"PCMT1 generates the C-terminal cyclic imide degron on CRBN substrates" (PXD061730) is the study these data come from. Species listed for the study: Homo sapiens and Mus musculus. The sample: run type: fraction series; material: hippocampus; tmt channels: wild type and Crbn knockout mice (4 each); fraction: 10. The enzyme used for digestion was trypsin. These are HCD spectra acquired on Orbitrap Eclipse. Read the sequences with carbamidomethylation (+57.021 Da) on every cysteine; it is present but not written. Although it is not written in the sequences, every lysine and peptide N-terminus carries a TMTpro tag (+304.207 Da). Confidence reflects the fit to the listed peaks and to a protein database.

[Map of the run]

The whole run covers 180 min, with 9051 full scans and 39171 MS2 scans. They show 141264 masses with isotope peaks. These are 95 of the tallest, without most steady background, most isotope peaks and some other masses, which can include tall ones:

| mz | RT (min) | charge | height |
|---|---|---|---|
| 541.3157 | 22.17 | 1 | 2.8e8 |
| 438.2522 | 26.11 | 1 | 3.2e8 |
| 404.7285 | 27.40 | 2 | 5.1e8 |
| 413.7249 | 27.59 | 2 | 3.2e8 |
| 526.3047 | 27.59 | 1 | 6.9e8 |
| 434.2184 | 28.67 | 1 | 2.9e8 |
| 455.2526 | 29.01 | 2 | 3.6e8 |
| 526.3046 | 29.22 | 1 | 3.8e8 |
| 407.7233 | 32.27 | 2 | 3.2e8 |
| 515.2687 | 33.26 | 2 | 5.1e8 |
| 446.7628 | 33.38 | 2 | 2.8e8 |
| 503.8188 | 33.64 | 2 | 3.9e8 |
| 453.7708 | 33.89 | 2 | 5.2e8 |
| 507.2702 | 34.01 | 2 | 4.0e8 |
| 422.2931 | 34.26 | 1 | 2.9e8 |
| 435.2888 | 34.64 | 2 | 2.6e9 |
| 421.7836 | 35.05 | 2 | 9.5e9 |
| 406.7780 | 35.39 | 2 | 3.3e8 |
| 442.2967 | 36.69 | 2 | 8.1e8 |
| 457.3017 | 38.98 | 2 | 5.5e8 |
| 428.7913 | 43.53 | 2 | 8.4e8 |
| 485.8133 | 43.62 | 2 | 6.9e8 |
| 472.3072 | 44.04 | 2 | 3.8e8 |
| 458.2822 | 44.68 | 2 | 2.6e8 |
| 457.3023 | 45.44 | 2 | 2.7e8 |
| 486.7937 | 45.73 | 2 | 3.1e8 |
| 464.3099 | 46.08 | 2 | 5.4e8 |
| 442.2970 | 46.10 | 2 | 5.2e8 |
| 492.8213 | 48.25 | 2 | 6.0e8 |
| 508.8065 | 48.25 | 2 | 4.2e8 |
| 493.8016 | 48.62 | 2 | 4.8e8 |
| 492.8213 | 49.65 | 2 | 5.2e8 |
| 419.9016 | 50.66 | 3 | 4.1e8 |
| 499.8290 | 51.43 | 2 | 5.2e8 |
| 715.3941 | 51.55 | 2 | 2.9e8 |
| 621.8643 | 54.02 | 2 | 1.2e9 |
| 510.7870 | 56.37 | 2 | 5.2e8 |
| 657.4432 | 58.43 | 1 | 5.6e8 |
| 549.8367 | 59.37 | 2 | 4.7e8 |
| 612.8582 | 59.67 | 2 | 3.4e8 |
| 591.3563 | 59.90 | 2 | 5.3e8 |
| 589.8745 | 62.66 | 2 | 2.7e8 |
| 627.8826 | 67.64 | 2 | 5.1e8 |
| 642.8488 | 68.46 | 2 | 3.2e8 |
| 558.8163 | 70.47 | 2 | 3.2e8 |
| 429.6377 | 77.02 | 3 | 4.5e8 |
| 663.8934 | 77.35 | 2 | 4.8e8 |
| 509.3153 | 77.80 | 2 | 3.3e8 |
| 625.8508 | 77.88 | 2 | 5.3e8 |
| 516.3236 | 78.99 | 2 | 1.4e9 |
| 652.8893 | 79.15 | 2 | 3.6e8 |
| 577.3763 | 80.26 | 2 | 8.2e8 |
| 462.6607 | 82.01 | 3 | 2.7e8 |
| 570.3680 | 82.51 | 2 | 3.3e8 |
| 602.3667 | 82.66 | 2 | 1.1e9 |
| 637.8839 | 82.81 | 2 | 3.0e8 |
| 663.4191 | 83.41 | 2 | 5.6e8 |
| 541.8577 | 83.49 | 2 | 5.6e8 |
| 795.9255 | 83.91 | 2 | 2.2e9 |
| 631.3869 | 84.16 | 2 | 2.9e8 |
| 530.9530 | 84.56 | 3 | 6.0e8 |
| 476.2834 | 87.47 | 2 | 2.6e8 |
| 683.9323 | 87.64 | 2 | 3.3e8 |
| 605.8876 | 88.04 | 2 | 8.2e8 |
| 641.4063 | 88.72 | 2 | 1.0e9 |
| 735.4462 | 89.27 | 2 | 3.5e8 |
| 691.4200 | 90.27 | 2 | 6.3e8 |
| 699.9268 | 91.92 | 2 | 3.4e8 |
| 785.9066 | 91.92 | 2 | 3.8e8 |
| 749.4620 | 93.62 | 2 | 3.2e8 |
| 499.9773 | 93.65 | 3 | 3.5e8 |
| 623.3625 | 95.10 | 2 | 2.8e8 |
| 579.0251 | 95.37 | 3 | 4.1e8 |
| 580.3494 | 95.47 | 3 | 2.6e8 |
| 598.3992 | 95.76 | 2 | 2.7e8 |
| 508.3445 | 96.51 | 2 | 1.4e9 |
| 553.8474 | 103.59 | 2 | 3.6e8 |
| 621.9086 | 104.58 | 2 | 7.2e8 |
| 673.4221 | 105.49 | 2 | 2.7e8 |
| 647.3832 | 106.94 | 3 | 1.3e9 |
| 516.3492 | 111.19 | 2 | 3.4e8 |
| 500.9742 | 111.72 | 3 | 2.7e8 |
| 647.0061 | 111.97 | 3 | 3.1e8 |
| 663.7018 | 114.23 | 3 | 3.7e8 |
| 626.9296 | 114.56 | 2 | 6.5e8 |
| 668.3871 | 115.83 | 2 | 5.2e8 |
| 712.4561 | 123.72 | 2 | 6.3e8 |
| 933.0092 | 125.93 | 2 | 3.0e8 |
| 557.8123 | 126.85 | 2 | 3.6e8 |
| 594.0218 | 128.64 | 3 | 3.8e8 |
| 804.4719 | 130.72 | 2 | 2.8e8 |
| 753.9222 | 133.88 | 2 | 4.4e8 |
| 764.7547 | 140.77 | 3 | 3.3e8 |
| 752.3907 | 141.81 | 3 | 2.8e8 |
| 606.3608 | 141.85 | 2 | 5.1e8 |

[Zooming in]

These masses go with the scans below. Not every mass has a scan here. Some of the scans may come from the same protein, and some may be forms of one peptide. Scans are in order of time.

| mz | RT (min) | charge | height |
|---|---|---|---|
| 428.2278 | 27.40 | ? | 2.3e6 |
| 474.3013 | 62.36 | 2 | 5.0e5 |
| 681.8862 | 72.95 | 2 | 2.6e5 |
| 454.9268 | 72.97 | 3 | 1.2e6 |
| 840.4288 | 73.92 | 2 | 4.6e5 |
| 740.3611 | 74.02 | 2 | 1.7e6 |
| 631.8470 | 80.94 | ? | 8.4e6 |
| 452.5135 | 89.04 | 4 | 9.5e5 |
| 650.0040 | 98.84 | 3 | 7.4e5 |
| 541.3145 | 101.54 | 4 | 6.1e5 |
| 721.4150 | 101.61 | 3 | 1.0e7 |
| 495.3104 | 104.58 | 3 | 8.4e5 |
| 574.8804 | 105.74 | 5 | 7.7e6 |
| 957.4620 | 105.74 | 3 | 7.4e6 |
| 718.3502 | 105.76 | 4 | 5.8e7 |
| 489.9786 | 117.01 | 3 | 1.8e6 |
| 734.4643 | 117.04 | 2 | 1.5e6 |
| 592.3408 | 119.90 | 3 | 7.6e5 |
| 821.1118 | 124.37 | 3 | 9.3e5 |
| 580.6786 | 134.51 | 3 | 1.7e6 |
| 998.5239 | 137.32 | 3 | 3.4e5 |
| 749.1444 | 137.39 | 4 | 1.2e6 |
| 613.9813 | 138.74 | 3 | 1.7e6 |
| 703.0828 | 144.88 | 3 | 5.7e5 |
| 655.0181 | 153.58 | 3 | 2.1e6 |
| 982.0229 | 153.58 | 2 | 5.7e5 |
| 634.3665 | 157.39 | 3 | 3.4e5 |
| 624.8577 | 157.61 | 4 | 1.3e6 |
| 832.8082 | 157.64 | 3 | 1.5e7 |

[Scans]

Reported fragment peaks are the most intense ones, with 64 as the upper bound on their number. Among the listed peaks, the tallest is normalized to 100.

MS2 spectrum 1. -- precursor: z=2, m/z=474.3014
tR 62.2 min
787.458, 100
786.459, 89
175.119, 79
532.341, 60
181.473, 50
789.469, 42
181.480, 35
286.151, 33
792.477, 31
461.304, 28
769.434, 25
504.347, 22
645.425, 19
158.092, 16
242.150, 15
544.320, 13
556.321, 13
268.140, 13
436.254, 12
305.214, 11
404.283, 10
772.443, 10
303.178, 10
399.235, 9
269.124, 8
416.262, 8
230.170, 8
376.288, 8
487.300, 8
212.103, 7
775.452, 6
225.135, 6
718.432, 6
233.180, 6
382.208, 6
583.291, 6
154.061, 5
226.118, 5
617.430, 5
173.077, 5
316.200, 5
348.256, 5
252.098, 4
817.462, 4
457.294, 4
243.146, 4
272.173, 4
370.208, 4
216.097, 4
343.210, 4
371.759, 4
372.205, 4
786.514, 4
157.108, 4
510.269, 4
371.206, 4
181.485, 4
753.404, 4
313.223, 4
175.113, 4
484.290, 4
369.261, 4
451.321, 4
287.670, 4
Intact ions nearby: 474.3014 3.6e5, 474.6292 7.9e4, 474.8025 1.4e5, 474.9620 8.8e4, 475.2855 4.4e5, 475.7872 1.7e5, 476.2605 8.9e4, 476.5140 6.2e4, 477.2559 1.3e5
Explained peaks: none made
Peptide: unidentified

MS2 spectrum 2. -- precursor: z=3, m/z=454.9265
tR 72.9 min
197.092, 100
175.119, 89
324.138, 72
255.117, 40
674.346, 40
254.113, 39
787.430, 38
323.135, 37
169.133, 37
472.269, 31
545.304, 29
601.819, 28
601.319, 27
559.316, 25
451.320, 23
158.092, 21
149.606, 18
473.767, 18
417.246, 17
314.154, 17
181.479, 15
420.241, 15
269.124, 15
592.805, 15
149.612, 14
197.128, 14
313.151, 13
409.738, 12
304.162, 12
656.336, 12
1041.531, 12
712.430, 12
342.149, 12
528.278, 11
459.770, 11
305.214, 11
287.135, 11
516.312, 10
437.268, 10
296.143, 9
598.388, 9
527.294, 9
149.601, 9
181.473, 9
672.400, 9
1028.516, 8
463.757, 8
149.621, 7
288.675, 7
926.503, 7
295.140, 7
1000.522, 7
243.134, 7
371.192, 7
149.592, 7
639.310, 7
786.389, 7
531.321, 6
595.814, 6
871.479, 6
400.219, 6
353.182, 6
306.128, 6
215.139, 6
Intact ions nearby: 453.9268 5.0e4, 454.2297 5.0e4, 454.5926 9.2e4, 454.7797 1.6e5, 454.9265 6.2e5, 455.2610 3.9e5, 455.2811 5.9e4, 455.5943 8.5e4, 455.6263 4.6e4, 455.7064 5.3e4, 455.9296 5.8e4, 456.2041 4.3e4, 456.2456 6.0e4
Explained peaks: y1 175.119; y5 674.346; y6 787.430; y7(2+) 472.269; y4 545.304; b2-NH3 559.316; y1-NH3 158.092; b5(2+) 473.767; y3 417.246; b1 420.241; b4(2+) 409.738; y2 304.162; y5-H2O 656.336; y4-NH3 528.278; cleaved tag 305.214; y2-NH3 287.135; y4-H2O 527.294; b3-NH3 672.400; y7-NH3(2+) 463.757; b2(2+) 288.675; y7-NH3 926.503; internal LEQ 371.192; y3-NH3 400.219; internal LEQ-H2O 353.182
Peptide: DRLEQLER (confidence 0.99)
Source protein: Cyclin-dependent kinase 11B (Cdk11b, P24788) (or a close relative)

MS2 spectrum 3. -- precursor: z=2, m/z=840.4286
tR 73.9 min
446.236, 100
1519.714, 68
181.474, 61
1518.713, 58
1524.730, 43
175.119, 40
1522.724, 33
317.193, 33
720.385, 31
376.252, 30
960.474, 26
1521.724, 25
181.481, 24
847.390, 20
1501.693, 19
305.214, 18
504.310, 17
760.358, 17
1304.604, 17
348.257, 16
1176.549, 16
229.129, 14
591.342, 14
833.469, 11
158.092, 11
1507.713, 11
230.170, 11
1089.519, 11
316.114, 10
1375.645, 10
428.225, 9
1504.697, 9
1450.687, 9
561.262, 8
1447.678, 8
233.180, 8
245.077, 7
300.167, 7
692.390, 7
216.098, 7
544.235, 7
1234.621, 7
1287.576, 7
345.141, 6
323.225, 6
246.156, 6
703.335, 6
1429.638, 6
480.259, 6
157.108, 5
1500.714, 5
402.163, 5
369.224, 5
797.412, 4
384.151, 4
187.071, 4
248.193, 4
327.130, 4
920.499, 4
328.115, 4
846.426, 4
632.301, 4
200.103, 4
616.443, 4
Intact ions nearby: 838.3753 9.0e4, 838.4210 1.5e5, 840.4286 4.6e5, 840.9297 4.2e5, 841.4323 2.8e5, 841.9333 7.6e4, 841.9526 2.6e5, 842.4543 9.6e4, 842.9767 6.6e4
Explained peaks: y4 446.236; y1 175.119; y3 317.193; b4 720.385; b1 376.252; y10 960.474; y9 847.390; cleaved tag 305.214; b2 504.310; y8 760.358; y13 1304.604; a1 348.257; y12 1176.549; y2-NH3 229.129; b3 591.342; b5 833.469; y1-NH3 158.092; y11 1089.519; internal ADE 316.114; y4-H2O 428.225; y5 561.262; internal DE 245.077; y3-NH3 300.167; a4 692.390; internal QS 216.098; y5-NH3 544.235; b10 1234.621; y13-NH3 1287.576; internal QSE 345.141; y2 246.156; y7 703.335; y1-H2O 157.108; internal AD 187.071; internal QSE-H2O 327.130; b6 920.499; y6 632.301; internal GAA 200.103
Peptide: AQSELSGAADEAAR (confidence 0.99)
Source protein: ATP synthase F(1) complex subunit delta, mitochondrial (Atp5f1d, Q9D3D9)

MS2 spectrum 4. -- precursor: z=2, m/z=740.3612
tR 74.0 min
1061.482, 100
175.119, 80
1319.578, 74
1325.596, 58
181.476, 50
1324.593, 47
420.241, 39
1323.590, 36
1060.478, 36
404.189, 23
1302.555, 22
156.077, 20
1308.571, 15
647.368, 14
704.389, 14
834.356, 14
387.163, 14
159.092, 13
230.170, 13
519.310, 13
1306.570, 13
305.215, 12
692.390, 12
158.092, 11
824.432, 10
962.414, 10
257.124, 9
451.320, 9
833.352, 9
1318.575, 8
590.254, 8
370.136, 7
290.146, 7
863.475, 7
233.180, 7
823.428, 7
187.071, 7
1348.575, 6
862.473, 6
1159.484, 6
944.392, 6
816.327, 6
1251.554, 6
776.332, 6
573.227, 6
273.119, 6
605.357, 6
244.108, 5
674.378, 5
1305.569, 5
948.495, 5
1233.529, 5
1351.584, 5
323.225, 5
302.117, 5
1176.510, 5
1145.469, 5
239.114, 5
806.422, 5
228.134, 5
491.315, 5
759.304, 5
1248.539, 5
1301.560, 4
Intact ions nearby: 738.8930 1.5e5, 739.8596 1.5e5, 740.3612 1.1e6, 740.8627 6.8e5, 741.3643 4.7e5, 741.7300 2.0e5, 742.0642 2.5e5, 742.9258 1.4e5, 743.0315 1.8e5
Explained peaks: y1 175.119; b1 420.241; y9 1060.478; y3 404.189; b3 647.368; b4 704.389; y3-NH3 387.163; imm. W 159.092; b2 519.310; cleaved tag 305.215; y1-NH3 158.092; y7 833.352; y5 590.254; y2 290.146; y8-NH3 944.392; y7-NH3 816.327; y6 776.332; y5-NH3 573.227; y2-NH3 273.119; a2 491.315; y6-NH3 759.304
Peptide: DVQGWGENDR (confidence 0.99)
Source protein: Serine/threonine-protein phosphatase PP1-beta catalytic subunit (Ppp1cb, P62141) (or a close relative)

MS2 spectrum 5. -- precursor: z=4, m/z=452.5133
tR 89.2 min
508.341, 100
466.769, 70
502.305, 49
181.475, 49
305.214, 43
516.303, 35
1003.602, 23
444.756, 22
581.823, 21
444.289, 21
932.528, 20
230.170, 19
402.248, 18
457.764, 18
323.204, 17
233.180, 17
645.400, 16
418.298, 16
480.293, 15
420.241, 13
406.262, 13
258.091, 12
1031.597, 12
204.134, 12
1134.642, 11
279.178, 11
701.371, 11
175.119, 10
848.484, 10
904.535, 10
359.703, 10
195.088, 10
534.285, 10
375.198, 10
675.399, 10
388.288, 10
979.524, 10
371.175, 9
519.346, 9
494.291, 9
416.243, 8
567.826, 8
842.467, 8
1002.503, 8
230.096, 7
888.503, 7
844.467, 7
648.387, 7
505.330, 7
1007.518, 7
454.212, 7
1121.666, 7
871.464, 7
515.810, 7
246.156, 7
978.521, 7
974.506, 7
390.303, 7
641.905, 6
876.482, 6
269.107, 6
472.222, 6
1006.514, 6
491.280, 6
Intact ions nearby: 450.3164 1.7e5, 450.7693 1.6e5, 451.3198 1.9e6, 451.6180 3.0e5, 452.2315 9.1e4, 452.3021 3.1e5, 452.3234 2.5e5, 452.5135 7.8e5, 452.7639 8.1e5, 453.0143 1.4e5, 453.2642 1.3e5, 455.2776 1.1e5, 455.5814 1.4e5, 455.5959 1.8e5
Explained peaks: y2 508.341; b5(2+) 466.769; cleaved tag 305.214; b6(2+) 516.303; a6 1003.602; b7(2+) 581.823; b5 932.528; b5-H2O(2+) 457.764; y3(2+) 323.204; y3 645.400; b6 1031.597; b3-NH3 701.371; a5 904.535; b3(2+) 359.703; internal PCL 371.175; b4(2+) 416.243; internal PCLT 472.222
Peptide: RPCLTVMHGK (confidence 0.99)
Source protein: Syntaxin-binding protein 5 (Stxbp5, Q8K400)

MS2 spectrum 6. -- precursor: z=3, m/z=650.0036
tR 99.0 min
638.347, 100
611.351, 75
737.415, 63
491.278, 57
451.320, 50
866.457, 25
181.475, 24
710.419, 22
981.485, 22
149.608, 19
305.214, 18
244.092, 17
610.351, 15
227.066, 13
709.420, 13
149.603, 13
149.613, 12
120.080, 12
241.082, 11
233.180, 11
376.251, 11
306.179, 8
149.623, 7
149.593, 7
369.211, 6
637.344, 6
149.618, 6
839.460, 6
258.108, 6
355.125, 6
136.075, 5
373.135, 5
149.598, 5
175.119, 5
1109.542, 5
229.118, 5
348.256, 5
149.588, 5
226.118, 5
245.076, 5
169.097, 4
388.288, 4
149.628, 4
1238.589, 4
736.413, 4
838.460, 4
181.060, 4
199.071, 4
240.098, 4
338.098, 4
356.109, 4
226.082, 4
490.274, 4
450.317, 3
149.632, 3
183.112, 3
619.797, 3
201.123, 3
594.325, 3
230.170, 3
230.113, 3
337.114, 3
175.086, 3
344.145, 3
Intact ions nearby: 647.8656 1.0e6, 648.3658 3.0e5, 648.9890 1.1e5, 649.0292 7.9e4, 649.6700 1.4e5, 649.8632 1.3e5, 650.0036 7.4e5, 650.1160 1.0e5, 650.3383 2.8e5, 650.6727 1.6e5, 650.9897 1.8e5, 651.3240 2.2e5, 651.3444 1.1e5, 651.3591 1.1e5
Explained peaks: b3 638.347; y2 611.351; b4 737.415; b2 491.278; y1 451.320; b5 866.457; y3 710.419; b6 981.485; cleaved tag 305.214; internal DQ 244.092; a3 610.351; internal ED-H2O 227.066; a4 709.420; imm. F 120.080; b1 376.251; y2(2+) 306.179; y4 839.460; internal QE 258.108; internal EDQ-H2O 355.125; internal EDQ 373.135; b7 1109.542; internal VE 229.118; a1 348.256; internal ED 245.076; b8 1238.589; a5 838.460; internal QE-H2O 240.098; internal VE-CO 201.123; y2-NH3 594.325; internal QE-CO 230.113; internal VED 344.145
Peptide: ADFVEDQEVCK (confidence 0.99)
Source protein: Albumin (Alb, P07724)

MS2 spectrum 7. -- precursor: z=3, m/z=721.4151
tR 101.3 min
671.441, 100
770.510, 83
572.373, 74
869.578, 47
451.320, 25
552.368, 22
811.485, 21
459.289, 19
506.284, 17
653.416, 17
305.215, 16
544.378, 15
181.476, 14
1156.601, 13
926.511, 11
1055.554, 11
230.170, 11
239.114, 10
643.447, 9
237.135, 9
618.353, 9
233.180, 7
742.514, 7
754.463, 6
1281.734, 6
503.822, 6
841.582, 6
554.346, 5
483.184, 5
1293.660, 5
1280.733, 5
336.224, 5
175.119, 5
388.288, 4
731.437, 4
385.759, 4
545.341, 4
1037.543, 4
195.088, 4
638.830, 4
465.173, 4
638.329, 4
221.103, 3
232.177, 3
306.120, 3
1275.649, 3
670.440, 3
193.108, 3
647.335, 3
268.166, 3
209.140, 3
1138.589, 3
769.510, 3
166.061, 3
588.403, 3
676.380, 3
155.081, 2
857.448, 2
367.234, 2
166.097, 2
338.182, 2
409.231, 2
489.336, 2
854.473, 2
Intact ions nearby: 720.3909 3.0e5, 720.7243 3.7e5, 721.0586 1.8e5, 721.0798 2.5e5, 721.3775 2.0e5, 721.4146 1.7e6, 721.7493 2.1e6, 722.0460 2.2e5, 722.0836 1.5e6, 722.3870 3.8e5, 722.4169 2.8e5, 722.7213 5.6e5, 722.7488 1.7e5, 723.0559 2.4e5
Explained peaks: b4 671.441; b5 770.510; b3 572.373; b6 869.578; y1 451.320; y2 552.368; y5 811.485; b2 459.289; y3 653.416; cleaved tag 305.215; a3 544.378; y8 1156.601; y6 926.511; y7 1055.554; internal HT 239.114; a4 643.447; internal VH 237.135; a5 742.514; y4 754.463; b7(2+) 503.822; a6 841.582; b8(2+) 554.346; internal HTED 483.184; y9 1293.660; b8-H2O(2+) 545.341; y7-H2O 1037.543; y9-H2O(2+) iso1 638.830; y9-H2O(2+) 638.329; internal HT-H2O 221.103; y9-H2O 1275.649; y9(2+) 647.335; internal VH-CO 209.140; y8-H2O 1138.589; b10(2+) 676.380; internal VHT 338.182
Peptide: PGLVVVHTEDGTTTK (confidence 0.99)
Source protein: ATP synthase F(1) complex subunit delta, mitochondrial (Atp5f1d, Q9D3D9)

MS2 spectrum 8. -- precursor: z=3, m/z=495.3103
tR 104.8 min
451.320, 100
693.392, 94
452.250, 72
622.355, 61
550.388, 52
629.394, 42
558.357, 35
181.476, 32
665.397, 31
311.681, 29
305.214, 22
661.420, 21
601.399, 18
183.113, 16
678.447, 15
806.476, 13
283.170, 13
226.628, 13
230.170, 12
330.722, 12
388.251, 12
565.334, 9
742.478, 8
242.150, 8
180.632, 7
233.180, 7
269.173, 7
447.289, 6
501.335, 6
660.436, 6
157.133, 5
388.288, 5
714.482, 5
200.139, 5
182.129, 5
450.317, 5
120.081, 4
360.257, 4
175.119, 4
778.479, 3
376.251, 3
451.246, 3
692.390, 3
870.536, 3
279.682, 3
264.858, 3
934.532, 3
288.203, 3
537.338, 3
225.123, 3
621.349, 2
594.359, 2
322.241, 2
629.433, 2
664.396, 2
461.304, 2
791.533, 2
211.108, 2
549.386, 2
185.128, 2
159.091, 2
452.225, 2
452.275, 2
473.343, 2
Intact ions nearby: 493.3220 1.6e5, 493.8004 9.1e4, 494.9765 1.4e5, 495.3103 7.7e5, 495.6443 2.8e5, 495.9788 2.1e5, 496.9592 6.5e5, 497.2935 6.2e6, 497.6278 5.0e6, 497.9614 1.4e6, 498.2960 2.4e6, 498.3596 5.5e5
Explained peaks: y1 451.320; b4 693.392; b1 452.250; b3 622.355; y2 550.388; b4-CH4SO 629.394; b3-CH4SO 558.357; a4 665.397; cleaved tag 305.214; y3-NH3 661.420; y3 678.447; b5 806.476; b2 565.334; b5-CH4SO 742.478; internal IQ 242.150; b2-CH4SO 501.335; y3-H2O 660.436; internal AI-CO 157.133; a5 778.479; b6-CH4SO 870.536; b6 934.532; a2 537.338; a3 594.359; y4 791.533; internal AI 185.128
Peptide: M[Oxidation]LGAIQVK (confidence 0.99)
Source protein: Syntaxin-binding protein 6 (Stxbp6, Q3TYA4)

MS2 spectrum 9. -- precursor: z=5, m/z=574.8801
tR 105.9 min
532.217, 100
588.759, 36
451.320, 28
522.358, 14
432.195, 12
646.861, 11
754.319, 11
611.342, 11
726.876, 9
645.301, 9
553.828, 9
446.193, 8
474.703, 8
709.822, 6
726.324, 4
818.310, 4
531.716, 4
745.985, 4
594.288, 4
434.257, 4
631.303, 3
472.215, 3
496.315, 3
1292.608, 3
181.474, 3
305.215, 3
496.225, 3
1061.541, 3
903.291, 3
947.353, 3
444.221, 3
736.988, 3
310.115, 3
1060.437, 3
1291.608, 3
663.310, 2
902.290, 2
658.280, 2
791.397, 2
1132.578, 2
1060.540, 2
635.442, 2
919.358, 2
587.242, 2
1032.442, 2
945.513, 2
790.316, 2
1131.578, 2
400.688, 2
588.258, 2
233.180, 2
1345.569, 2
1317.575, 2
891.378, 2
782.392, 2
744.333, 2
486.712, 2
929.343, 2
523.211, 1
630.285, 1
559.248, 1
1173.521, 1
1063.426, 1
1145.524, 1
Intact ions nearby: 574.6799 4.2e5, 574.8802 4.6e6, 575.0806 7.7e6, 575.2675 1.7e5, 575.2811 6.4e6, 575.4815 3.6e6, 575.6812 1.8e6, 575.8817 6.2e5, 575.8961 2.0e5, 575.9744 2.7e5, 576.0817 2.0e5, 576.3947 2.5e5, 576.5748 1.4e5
Explained peaks: b6(2+) 532.217; b7(2+) 588.759; y1 451.320; y2 522.358; y9(2+) 646.861; b3 754.319; y8(2+) 611.342; y10(2+) 726.876; b8(2+) 645.301; y7(2+) 553.828; b4(2+) 446.193; b5(2+) 474.703; b9(2+) 709.822; a3 726.324; b16(3+) 745.985; b2 594.288; b1 434.257; internal DRAE 472.215; y6(2+) 496.315; cleaved tag 305.215; internal HGD 310.115; y11(2+) 791.397; y3 635.442; b4 891.378; y11-H2O(2+) 782.392; b6-H2O(2+) 523.211; b6 1063.426
Peptide: ECCHGDLLECADDRAELAK (confidence 0.99)
Source protein: Albumin (Alb, P07724)

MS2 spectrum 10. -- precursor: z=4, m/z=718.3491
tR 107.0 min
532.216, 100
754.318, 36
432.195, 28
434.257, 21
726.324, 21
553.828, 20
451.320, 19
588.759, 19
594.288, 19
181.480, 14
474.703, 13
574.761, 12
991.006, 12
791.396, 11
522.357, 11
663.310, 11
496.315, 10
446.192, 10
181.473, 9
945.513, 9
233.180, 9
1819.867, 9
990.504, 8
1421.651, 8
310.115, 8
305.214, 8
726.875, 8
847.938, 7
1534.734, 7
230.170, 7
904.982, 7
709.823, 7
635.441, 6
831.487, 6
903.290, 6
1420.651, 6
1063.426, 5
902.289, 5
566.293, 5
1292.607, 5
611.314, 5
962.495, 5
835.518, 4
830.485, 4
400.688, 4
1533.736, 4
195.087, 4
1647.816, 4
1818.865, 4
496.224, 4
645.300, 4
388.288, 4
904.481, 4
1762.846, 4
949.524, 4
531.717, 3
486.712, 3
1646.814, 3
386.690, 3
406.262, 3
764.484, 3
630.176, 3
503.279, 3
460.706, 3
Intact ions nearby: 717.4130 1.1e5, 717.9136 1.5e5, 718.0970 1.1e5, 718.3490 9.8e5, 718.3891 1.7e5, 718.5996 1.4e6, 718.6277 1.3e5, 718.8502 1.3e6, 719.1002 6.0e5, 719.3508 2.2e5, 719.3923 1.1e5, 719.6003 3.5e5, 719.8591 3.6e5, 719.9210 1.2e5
Same neutral mass as scan 9, at another charge. The peaks in common include that scan's b9(2+), y1, y2, y3, y6(2+), y7(2+), y10(2+) and y11(2+).
Explained peaks: b6(2+) 532.216; b3 754.318; b1 434.257; a3 726.324; y7(2+) 553.828; y1 451.320; b7(2+) 588.759; b2 594.288; b5(2+) 474.703; y15(2+) iso1 991.006; y11(2+) 791.396; y2 522.357; y6(2+) 496.315; b4(2+) 446.192; y15(2+) 990.504; internal HGD 310.115; cleaved tag 305.214; y10(2+) 726.875; y12(2+) 847.938; y13(2+) iso1 904.982; b9(2+) 709.823; y3 635.441; b6 1063.426; a2 566.293; y5 835.518; internal HG 195.087; b8(2+) 645.300; y13(2+) 904.481; a1 406.262; y4 764.484
Peptide: ECCHGDLLECADDRAELAK (confidence 0.99)
Source protein: Albumin (Alb, P07724)

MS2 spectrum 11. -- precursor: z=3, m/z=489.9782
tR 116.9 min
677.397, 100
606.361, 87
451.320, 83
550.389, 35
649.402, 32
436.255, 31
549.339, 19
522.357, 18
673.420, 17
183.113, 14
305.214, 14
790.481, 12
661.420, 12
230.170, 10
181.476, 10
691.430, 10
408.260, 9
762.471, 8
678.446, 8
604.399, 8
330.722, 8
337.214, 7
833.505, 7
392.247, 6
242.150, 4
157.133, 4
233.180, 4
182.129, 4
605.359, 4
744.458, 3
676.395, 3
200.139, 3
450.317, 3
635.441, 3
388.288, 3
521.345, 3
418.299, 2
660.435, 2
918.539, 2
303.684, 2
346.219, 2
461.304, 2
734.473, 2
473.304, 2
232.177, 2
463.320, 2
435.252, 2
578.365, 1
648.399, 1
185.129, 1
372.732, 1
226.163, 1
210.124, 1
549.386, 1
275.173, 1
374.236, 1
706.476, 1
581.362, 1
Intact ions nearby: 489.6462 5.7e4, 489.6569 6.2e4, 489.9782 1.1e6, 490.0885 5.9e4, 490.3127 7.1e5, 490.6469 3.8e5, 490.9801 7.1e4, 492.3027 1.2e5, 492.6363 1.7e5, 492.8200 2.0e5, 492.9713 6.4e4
Against scan 8, the neutral mass is about 16.00 Da lighter. Shared peaks include scan 8's y1, y2 and y3. Shifted by that mass: scan 8's b1 to 436.255, b2 to 549.339, b3 to 606.361, b4 to 677.397, b5 to 790.481.
Explained peaks: b4 677.397; b3 606.361; y1 451.320; y2 550.389; a4 649.402; b1 436.255; b2 549.339; cleaved tag 305.214; b5 790.481; y3-NH3 661.420; a1 408.260; y3 678.446; internal IQ 242.150; internal AI-CO 157.133; a2 521.345; y3-H2O 660.435; b6 918.539; a3 578.365; internal AI 185.129; y1(2+) 226.163
Peptide: MLGAIQVK (confidence 0.99)
Source protein: Syntaxin-binding protein 6 (Stxbp6, Q3TYA4)
Probably mixed in: SVLSAALAK (3+), giving y2 522.357; b3 604.399; y3 635.441; b4 691.430; y4 706.476; b5 762.471; b6 833.505

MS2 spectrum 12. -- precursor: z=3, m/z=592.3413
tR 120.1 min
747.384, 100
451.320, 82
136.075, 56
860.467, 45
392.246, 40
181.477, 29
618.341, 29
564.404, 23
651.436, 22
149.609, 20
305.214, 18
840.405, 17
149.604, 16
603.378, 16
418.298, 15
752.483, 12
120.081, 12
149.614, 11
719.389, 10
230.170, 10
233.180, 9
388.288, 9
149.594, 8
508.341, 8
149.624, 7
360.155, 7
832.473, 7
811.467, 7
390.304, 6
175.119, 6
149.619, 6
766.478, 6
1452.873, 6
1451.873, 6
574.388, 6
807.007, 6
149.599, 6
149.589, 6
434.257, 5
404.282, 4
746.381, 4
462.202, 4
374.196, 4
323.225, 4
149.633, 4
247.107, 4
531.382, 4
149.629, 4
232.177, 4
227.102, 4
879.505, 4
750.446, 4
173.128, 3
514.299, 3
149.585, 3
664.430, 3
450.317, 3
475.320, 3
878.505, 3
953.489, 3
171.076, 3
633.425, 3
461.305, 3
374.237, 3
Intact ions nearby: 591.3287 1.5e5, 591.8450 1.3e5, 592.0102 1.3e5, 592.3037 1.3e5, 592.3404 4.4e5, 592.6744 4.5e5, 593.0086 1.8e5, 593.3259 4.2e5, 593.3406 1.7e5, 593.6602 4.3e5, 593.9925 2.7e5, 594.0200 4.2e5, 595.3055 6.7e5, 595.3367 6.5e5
Explained peaks: b4 747.384; y1 451.320; imm. Y 136.075; b5 860.467; b1 392.246; b3 618.341; y2 564.404; y3 651.436; cleaved tag 305.214; y4 752.483; a4 719.389; a5 832.473; internal PE 227.102; y3-H2O 633.425; a2 461.305
Peptide: SPEELYTSLK (confidence 0.99)
Source protein: tRNA (guanine(10)-N(2))-methyltransferase TRMT11 (Trmt11, Q9CWH5)

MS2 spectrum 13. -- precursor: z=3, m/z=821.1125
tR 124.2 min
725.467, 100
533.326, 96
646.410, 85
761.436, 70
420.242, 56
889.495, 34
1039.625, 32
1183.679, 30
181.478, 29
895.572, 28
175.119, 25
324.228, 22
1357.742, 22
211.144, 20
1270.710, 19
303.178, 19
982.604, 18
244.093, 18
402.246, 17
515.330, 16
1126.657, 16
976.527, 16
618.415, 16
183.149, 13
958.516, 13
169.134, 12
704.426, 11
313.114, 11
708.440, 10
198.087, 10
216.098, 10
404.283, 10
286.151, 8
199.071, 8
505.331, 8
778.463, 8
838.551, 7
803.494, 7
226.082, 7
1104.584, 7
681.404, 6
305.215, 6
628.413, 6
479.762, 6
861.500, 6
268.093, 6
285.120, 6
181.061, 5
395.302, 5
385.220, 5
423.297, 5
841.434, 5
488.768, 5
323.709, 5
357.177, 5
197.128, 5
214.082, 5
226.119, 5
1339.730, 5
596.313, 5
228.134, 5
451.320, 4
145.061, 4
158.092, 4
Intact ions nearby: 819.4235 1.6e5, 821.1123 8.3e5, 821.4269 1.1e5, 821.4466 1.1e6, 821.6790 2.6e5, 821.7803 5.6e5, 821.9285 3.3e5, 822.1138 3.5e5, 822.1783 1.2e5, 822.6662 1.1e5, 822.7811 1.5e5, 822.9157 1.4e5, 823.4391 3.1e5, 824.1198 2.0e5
Explained peaks: y6 725.467; b2 533.326; b3 646.410; b4 761.436; b1 420.242; b5 889.495; y10 1039.625; y12 1183.679; y8 895.572; y1 175.119; internal LPL 324.228; y14 1357.742; internal LP 211.144; y13 1270.710; y2 303.178; y9 982.604; internal DQ 244.093; y3 402.246; y4 515.330; y11 1126.657; b6 976.527; a3 618.415; internal LP-CO 183.149; b6-H2O 958.516; y6-NH3 708.440; internal QS-H2O 198.087; internal QS 216.098; y2-NH3 286.151; a2 505.331; y7 838.551; b7 1104.584; cleaved tag 305.215; y5 628.413; a5 861.500; y3-NH3 385.220; internal PLLV 423.297; internal IDQ 357.177; y14-H2O 1339.730; internal VQ 228.134; internal SG 145.061; y1-NH3 158.092
Peptide: DLIDQSQSSGSGSGLPLLVQR (confidence 0.99)
Source protein: Bone morphogenetic protein receptor type-1A (Bmpr1a, P36895)
Probably mixed in: VVSNVCEGGVDLQQSPVQLQCPLQAPR (4+), giving y6 681.404; b4 704.426; b5 803.494; y7 841.434

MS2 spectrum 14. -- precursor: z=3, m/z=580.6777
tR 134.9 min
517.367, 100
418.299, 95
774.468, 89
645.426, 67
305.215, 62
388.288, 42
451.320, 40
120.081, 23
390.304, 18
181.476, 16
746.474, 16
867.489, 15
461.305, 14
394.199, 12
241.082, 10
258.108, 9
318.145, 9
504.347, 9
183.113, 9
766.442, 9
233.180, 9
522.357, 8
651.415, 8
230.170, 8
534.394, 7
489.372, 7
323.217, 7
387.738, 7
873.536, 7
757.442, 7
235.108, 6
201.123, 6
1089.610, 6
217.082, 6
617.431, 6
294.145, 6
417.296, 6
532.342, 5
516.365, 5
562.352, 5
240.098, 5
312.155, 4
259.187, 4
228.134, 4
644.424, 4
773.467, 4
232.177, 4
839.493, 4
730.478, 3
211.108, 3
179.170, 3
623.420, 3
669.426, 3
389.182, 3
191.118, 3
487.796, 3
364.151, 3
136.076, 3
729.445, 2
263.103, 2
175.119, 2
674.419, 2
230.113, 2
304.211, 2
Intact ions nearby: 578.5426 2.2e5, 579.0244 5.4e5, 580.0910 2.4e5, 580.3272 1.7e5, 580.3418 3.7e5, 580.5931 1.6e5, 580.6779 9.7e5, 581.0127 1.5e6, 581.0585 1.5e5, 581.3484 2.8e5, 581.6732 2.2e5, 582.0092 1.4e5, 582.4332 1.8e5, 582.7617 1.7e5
Explained peaks: b2 517.367; b1 418.299; b4 774.468; b3 645.426; cleaved tag 305.215; y1 451.320; imm. F 120.081; a1 390.304; a4 746.474; y5 867.489; internal QE 258.108; y2-H2O 504.347; internal VT-H2O 183.113; y4 766.442; y2 522.357; y3-H2O 651.415; a2 489.372; b5 873.536; b4-NH3 757.442; internal VT 201.123; a3 617.431; internal QE-H2O 240.098; internal VQ 228.134; y3 669.426; internal QE-CO 230.113
Peptide: LVQEVTD[Dehydrated]FAK (confidence 0.75)
Source protein: Albumin (Alb, P07724), if the peptide is right

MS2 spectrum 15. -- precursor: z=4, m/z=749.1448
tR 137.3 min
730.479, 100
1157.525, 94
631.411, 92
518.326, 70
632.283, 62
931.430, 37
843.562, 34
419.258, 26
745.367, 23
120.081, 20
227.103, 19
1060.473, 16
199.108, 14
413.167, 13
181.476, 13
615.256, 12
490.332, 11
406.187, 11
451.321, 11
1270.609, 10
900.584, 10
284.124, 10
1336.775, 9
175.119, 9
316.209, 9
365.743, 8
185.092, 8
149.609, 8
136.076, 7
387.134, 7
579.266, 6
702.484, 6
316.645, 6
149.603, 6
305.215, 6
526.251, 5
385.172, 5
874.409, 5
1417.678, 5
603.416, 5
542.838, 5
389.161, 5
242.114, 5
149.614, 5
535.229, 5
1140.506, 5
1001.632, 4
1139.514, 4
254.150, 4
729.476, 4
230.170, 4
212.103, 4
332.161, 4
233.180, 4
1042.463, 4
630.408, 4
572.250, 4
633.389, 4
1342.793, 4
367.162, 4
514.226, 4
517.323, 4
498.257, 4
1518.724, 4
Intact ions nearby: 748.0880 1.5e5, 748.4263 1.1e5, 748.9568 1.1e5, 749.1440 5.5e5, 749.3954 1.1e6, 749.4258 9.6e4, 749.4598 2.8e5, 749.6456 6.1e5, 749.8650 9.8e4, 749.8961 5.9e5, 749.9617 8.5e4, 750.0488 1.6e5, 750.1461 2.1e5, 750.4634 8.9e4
Explained peaks: b4 730.479; y10 1157.525; b3 631.411; b2 518.326; y5 632.283; y8 931.430; b5 843.562; b1 419.258; y6 745.367; imm. F 120.081; internal PE 227.103; y9 1060.473; internal PE-CO 199.108; internal PEGE 413.167; y5-NH3 615.256; a2 490.332; y3 406.187; y11 1270.609; b6 900.584; internal PEG 284.124; y1 175.119; internal PEC 387.134; y10(2+) 579.266; a4 702.484; y5(2+) 316.645; cleaved tag 305.215; internal PEGEL 526.251; y7 874.409; y12 1417.678; a3 603.416; y3-NH3 389.161; y4 535.229; y10-NH3 1140.506; b7 1001.632; y10-H2O 1139.514; y9-H2O 1042.463; y13 1518.724
Peptide: NVLVIGTTGSQTTFLPEGELPECAR (confidence 0.99)
Source protein: Protein DDI1 homolog 2 (Ddi2, A2ADY9)

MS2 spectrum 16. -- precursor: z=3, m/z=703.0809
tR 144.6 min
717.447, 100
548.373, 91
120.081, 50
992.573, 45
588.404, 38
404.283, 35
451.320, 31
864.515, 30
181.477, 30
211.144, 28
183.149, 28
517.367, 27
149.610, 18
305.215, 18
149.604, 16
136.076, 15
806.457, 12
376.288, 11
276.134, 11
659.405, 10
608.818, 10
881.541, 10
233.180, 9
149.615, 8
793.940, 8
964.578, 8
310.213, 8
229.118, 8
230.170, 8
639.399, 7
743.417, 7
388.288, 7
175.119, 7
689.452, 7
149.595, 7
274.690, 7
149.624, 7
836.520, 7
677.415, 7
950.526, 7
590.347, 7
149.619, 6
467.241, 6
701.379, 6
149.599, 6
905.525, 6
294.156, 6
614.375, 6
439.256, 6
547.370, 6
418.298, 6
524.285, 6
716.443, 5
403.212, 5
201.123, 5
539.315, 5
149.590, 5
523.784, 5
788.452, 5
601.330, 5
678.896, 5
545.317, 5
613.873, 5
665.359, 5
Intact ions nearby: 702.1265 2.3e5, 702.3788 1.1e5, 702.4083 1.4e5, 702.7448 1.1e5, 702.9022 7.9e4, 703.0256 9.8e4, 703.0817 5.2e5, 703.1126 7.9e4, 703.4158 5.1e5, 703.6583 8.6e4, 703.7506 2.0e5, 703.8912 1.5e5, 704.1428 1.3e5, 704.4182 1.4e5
Explained peaks: b4 717.447; y2 548.373; imm. F 120.081; b6 992.573; b3 588.404; b1 404.283; y1 451.320; b5 864.515; internal PL 211.144; internal PL-CO 183.149; b2 517.367; cleaved tag 305.215; y4 806.457; a1 376.288; internal FQ 276.134; y3-H2O 659.405; a6 964.578; internal PLV 310.213; internal VE 229.118; a4 689.452; y2(2+) 274.690; a5 836.520; y3 677.415; y5 905.525; internal PLVE 439.256; internal VE-CO 201.123; y4-H2O 788.452
Peptide: VLAEFQPLVEEPK (confidence 0.99)
Source protein: Albumin (Alb, P07724)

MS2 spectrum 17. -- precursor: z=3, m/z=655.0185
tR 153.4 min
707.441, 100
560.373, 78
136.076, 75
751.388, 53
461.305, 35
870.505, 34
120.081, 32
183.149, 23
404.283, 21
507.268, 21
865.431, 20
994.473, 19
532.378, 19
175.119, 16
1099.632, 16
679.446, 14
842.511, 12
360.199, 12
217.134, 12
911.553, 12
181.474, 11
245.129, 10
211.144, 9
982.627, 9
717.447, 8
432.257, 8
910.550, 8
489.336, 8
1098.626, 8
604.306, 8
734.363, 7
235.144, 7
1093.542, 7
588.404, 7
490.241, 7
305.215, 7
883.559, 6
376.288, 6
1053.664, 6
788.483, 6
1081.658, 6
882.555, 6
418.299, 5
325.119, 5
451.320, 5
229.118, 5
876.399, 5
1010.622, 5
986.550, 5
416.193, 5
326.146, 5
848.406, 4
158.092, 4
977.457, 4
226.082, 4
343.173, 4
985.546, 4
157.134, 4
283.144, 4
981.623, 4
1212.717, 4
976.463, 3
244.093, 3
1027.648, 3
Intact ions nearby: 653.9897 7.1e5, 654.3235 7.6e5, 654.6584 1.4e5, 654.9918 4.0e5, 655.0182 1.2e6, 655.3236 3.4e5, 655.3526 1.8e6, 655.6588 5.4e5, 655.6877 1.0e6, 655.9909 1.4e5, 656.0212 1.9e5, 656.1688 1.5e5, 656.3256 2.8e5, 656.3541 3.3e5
Explained peaks: b4 707.441; b3 560.373; imm. Y 136.076; y6 751.388; b2 461.305; b5 870.505; imm. F 120.081; b1 404.283; y4 507.268; y7 865.431; y8 994.473; a3 532.378; y1 175.119; a4 679.446; a5 842.511; y3 360.199; internal PF-CO 217.134; internal PF 245.129; y6-NH3 734.363; y9 1093.542; y4-NH3 490.241; cleaved tag 305.215; a1 376.288; internal VE 229.118; y7-NH3 848.406; y1-NH3 158.092; y8-NH3 977.457; internal EN-H2O 226.082; y3-NH3 343.173; y8-H2O 976.463; internal EN 244.093
Peptide: VGVFYVENPFFGQR (confidence 0.99)
Source protein: Protein-arginine deiminase type-2 (Padi2, Q08642)

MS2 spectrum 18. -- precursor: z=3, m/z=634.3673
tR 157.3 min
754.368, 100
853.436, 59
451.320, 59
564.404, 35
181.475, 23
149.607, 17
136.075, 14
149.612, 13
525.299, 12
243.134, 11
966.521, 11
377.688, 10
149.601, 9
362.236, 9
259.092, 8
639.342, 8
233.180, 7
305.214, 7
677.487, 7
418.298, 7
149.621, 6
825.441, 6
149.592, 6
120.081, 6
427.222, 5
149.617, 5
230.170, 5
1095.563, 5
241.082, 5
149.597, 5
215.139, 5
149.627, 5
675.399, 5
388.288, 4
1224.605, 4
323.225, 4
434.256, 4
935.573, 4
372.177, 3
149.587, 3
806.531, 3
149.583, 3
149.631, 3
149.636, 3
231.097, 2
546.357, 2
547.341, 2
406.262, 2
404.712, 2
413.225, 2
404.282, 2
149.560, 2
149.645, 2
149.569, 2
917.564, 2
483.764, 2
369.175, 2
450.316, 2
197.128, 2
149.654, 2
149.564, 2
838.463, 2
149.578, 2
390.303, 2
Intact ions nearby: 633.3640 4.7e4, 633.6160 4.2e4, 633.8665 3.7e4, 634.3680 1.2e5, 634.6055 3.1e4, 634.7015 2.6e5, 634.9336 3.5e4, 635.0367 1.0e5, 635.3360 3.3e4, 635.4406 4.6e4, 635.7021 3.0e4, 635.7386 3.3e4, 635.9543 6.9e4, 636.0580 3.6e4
Explained peaks: b4 754.368; b5 853.436; y1 451.320; y2 564.404; imm. Y 136.075; b2 525.299; internal IE 243.134; b6 966.521; b1 362.236; internal EE 259.092; b3 639.342; cleaved tag 305.214; y3 677.487; a5 825.441; b7 1095.563; internal EE-H2O 241.082; internal IE-CO 215.139; b8 1224.605; y5 935.573; internal IEE 372.177; y4 806.531; internal EE-CO 231.097; y5-H2O 917.564
Peptide: GYNDVIEELLK (confidence 0.99)
Source protein: Ankyrin repeat domain 29 (Ankrd29, D3YVV3)

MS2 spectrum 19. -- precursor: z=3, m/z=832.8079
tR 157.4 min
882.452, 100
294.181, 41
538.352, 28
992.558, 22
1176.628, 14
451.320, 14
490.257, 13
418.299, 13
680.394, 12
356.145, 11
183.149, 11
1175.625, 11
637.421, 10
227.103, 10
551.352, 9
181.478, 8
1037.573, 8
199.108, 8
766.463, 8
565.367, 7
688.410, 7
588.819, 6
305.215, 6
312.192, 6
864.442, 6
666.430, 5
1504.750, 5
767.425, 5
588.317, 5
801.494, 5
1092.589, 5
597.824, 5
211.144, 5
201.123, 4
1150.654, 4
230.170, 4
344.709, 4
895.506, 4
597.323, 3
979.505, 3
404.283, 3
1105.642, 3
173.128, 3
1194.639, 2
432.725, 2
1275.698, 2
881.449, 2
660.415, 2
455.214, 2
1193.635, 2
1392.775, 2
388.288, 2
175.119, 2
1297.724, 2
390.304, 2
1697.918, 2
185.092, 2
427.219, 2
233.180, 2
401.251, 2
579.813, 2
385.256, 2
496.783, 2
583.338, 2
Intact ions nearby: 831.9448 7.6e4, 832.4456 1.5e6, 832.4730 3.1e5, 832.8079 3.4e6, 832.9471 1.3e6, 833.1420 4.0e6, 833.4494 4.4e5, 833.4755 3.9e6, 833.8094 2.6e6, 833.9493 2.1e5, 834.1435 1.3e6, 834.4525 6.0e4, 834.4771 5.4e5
Explained peaks: b5 882.452; internal PIT-H2O 294.181; y2 538.352; y6 992.558; b8-H2O iso1 1176.628; y1 451.320; b1 418.299; b3 680.394; internal PEE 356.145; internal PI-CO 183.149; b8-H2O 1175.625; y3 637.421; internal PE 227.103; internal PE-CO 199.108; y4 766.463; b2 565.367; cleaved tag 305.215; internal PIT 312.192; b5-H2O 864.442; b4 767.425; b7 1092.589; internal PI 211.144; internal TV 201.123; y5 895.506; b6 979.505; y7 1105.642; internal TV-CO 173.128; b8 iso1 1194.639; internal PEEV 455.214; b8 1193.635; a1 390.304; internal DPIT 427.219; y6(2+) 496.783
Peptide: LFDSDPITVVLPEEVSK (confidence 0.99)
Source protein: Clusterin (Clu, Q06890)
Probably mixed in: VFHLPTTTFIGGQEPALPLR (3+), giving y1 175.119; y3 385.256; b2 551.352; y6 666.430; b3 688.410; b4 801.494; y10 1037.573; y11 1150.654; y12 1297.724; y16 1697.918

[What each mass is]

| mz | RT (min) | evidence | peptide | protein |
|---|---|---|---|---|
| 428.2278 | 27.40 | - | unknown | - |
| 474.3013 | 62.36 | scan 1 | unknown | - |
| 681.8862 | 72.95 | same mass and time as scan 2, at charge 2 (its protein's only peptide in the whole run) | DRLEQLER | Cdk11b (or a close relative) (rests on one peptide) |
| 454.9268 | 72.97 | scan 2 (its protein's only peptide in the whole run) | DRLEQLER | Cdk11b (or a close relative) (rests on one peptide) |
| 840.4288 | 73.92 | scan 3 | AQSELSGAADEAAR | Atp5f1d |
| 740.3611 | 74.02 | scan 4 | DVQGWGENDR | Ppp1cb (or a close relative) |
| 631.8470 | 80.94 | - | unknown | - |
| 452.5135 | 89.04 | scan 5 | RPCLTVMHGK | Stxbp5 |
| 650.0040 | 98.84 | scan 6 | ADFVEDQEVCK | Alb |
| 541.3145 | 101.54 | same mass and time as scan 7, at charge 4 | PGLVVVHTEDGTTTK | Atp5f1d |
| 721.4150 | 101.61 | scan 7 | PGLVVVHTEDGTTTK | Atp5f1d |
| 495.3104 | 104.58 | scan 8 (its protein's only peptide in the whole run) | M[Oxidation]LGAIQVK | Stxbp6 (rests on one peptide) |
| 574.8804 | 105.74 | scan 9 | ECCHGDLLECADDRAELAK | Alb |
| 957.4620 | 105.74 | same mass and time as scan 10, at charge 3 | ECCHGDLLECADDRAELAK | Alb |
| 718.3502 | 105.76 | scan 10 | ECCHGDLLECADDRAELAK | Alb |
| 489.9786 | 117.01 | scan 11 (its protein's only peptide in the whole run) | MLGAIQVK | Stxbp6 (rests on one peptide) |
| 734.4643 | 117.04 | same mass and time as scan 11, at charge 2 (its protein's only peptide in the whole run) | MLGAIQVK | Stxbp6 (rests on one peptide) |
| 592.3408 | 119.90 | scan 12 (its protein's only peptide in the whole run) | SPEELYTSLK | Trmt11 (rests on one peptide) |
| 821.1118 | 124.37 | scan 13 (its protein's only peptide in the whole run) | DLIDQSQSSGSGSGLPLLVQR | Bmpr1a (rests on one peptide) |
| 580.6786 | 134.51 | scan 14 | LVQEVTD[Dehydrated]FAK (uncertain) | Alb, if the peptide is right |
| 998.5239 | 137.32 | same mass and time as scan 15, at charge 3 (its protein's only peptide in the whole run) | NVLVIGTTGSQTTFLPEGELPECAR | Ddi2 (rests on one peptide) |
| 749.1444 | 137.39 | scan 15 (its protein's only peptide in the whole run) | NVLVIGTTGSQTTFLPEGELPECAR | Ddi2 (rests on one peptide) |
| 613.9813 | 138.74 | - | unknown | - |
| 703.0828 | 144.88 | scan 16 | VLAEFQPLVEEPK | Alb |
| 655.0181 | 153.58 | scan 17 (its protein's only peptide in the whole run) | VGVFYVENPFFGQR | Padi2 (rests on one peptide) |
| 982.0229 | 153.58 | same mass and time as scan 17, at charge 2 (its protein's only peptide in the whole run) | VGVFYVENPFFGQR | Padi2 (rests on one peptide) |
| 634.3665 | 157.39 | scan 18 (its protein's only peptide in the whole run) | GYNDVIEELLK | Ankrd29 (rests on one peptide) |
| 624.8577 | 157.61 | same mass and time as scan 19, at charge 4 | LFDSDPITVVLPEEVSK | Clu |
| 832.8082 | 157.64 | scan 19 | LFDSDPITVVLPEEVSK | Clu |

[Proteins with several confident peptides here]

- Scans 3 and 7: 2 peptides of ATP synthase F(1) complex subunit delta, mitochondrial (Atp5f1d, Q9D3D9). These scans cover residues 82-96 and 137-150 of its 168 residues.
- Scans 6, 9, 10 and 16: 3 peptides of Albumin (Alb, P07724). These scans cover residues 268-286, 331-341 and 397-409 of its 608 residues. Scan 14 may belong here too.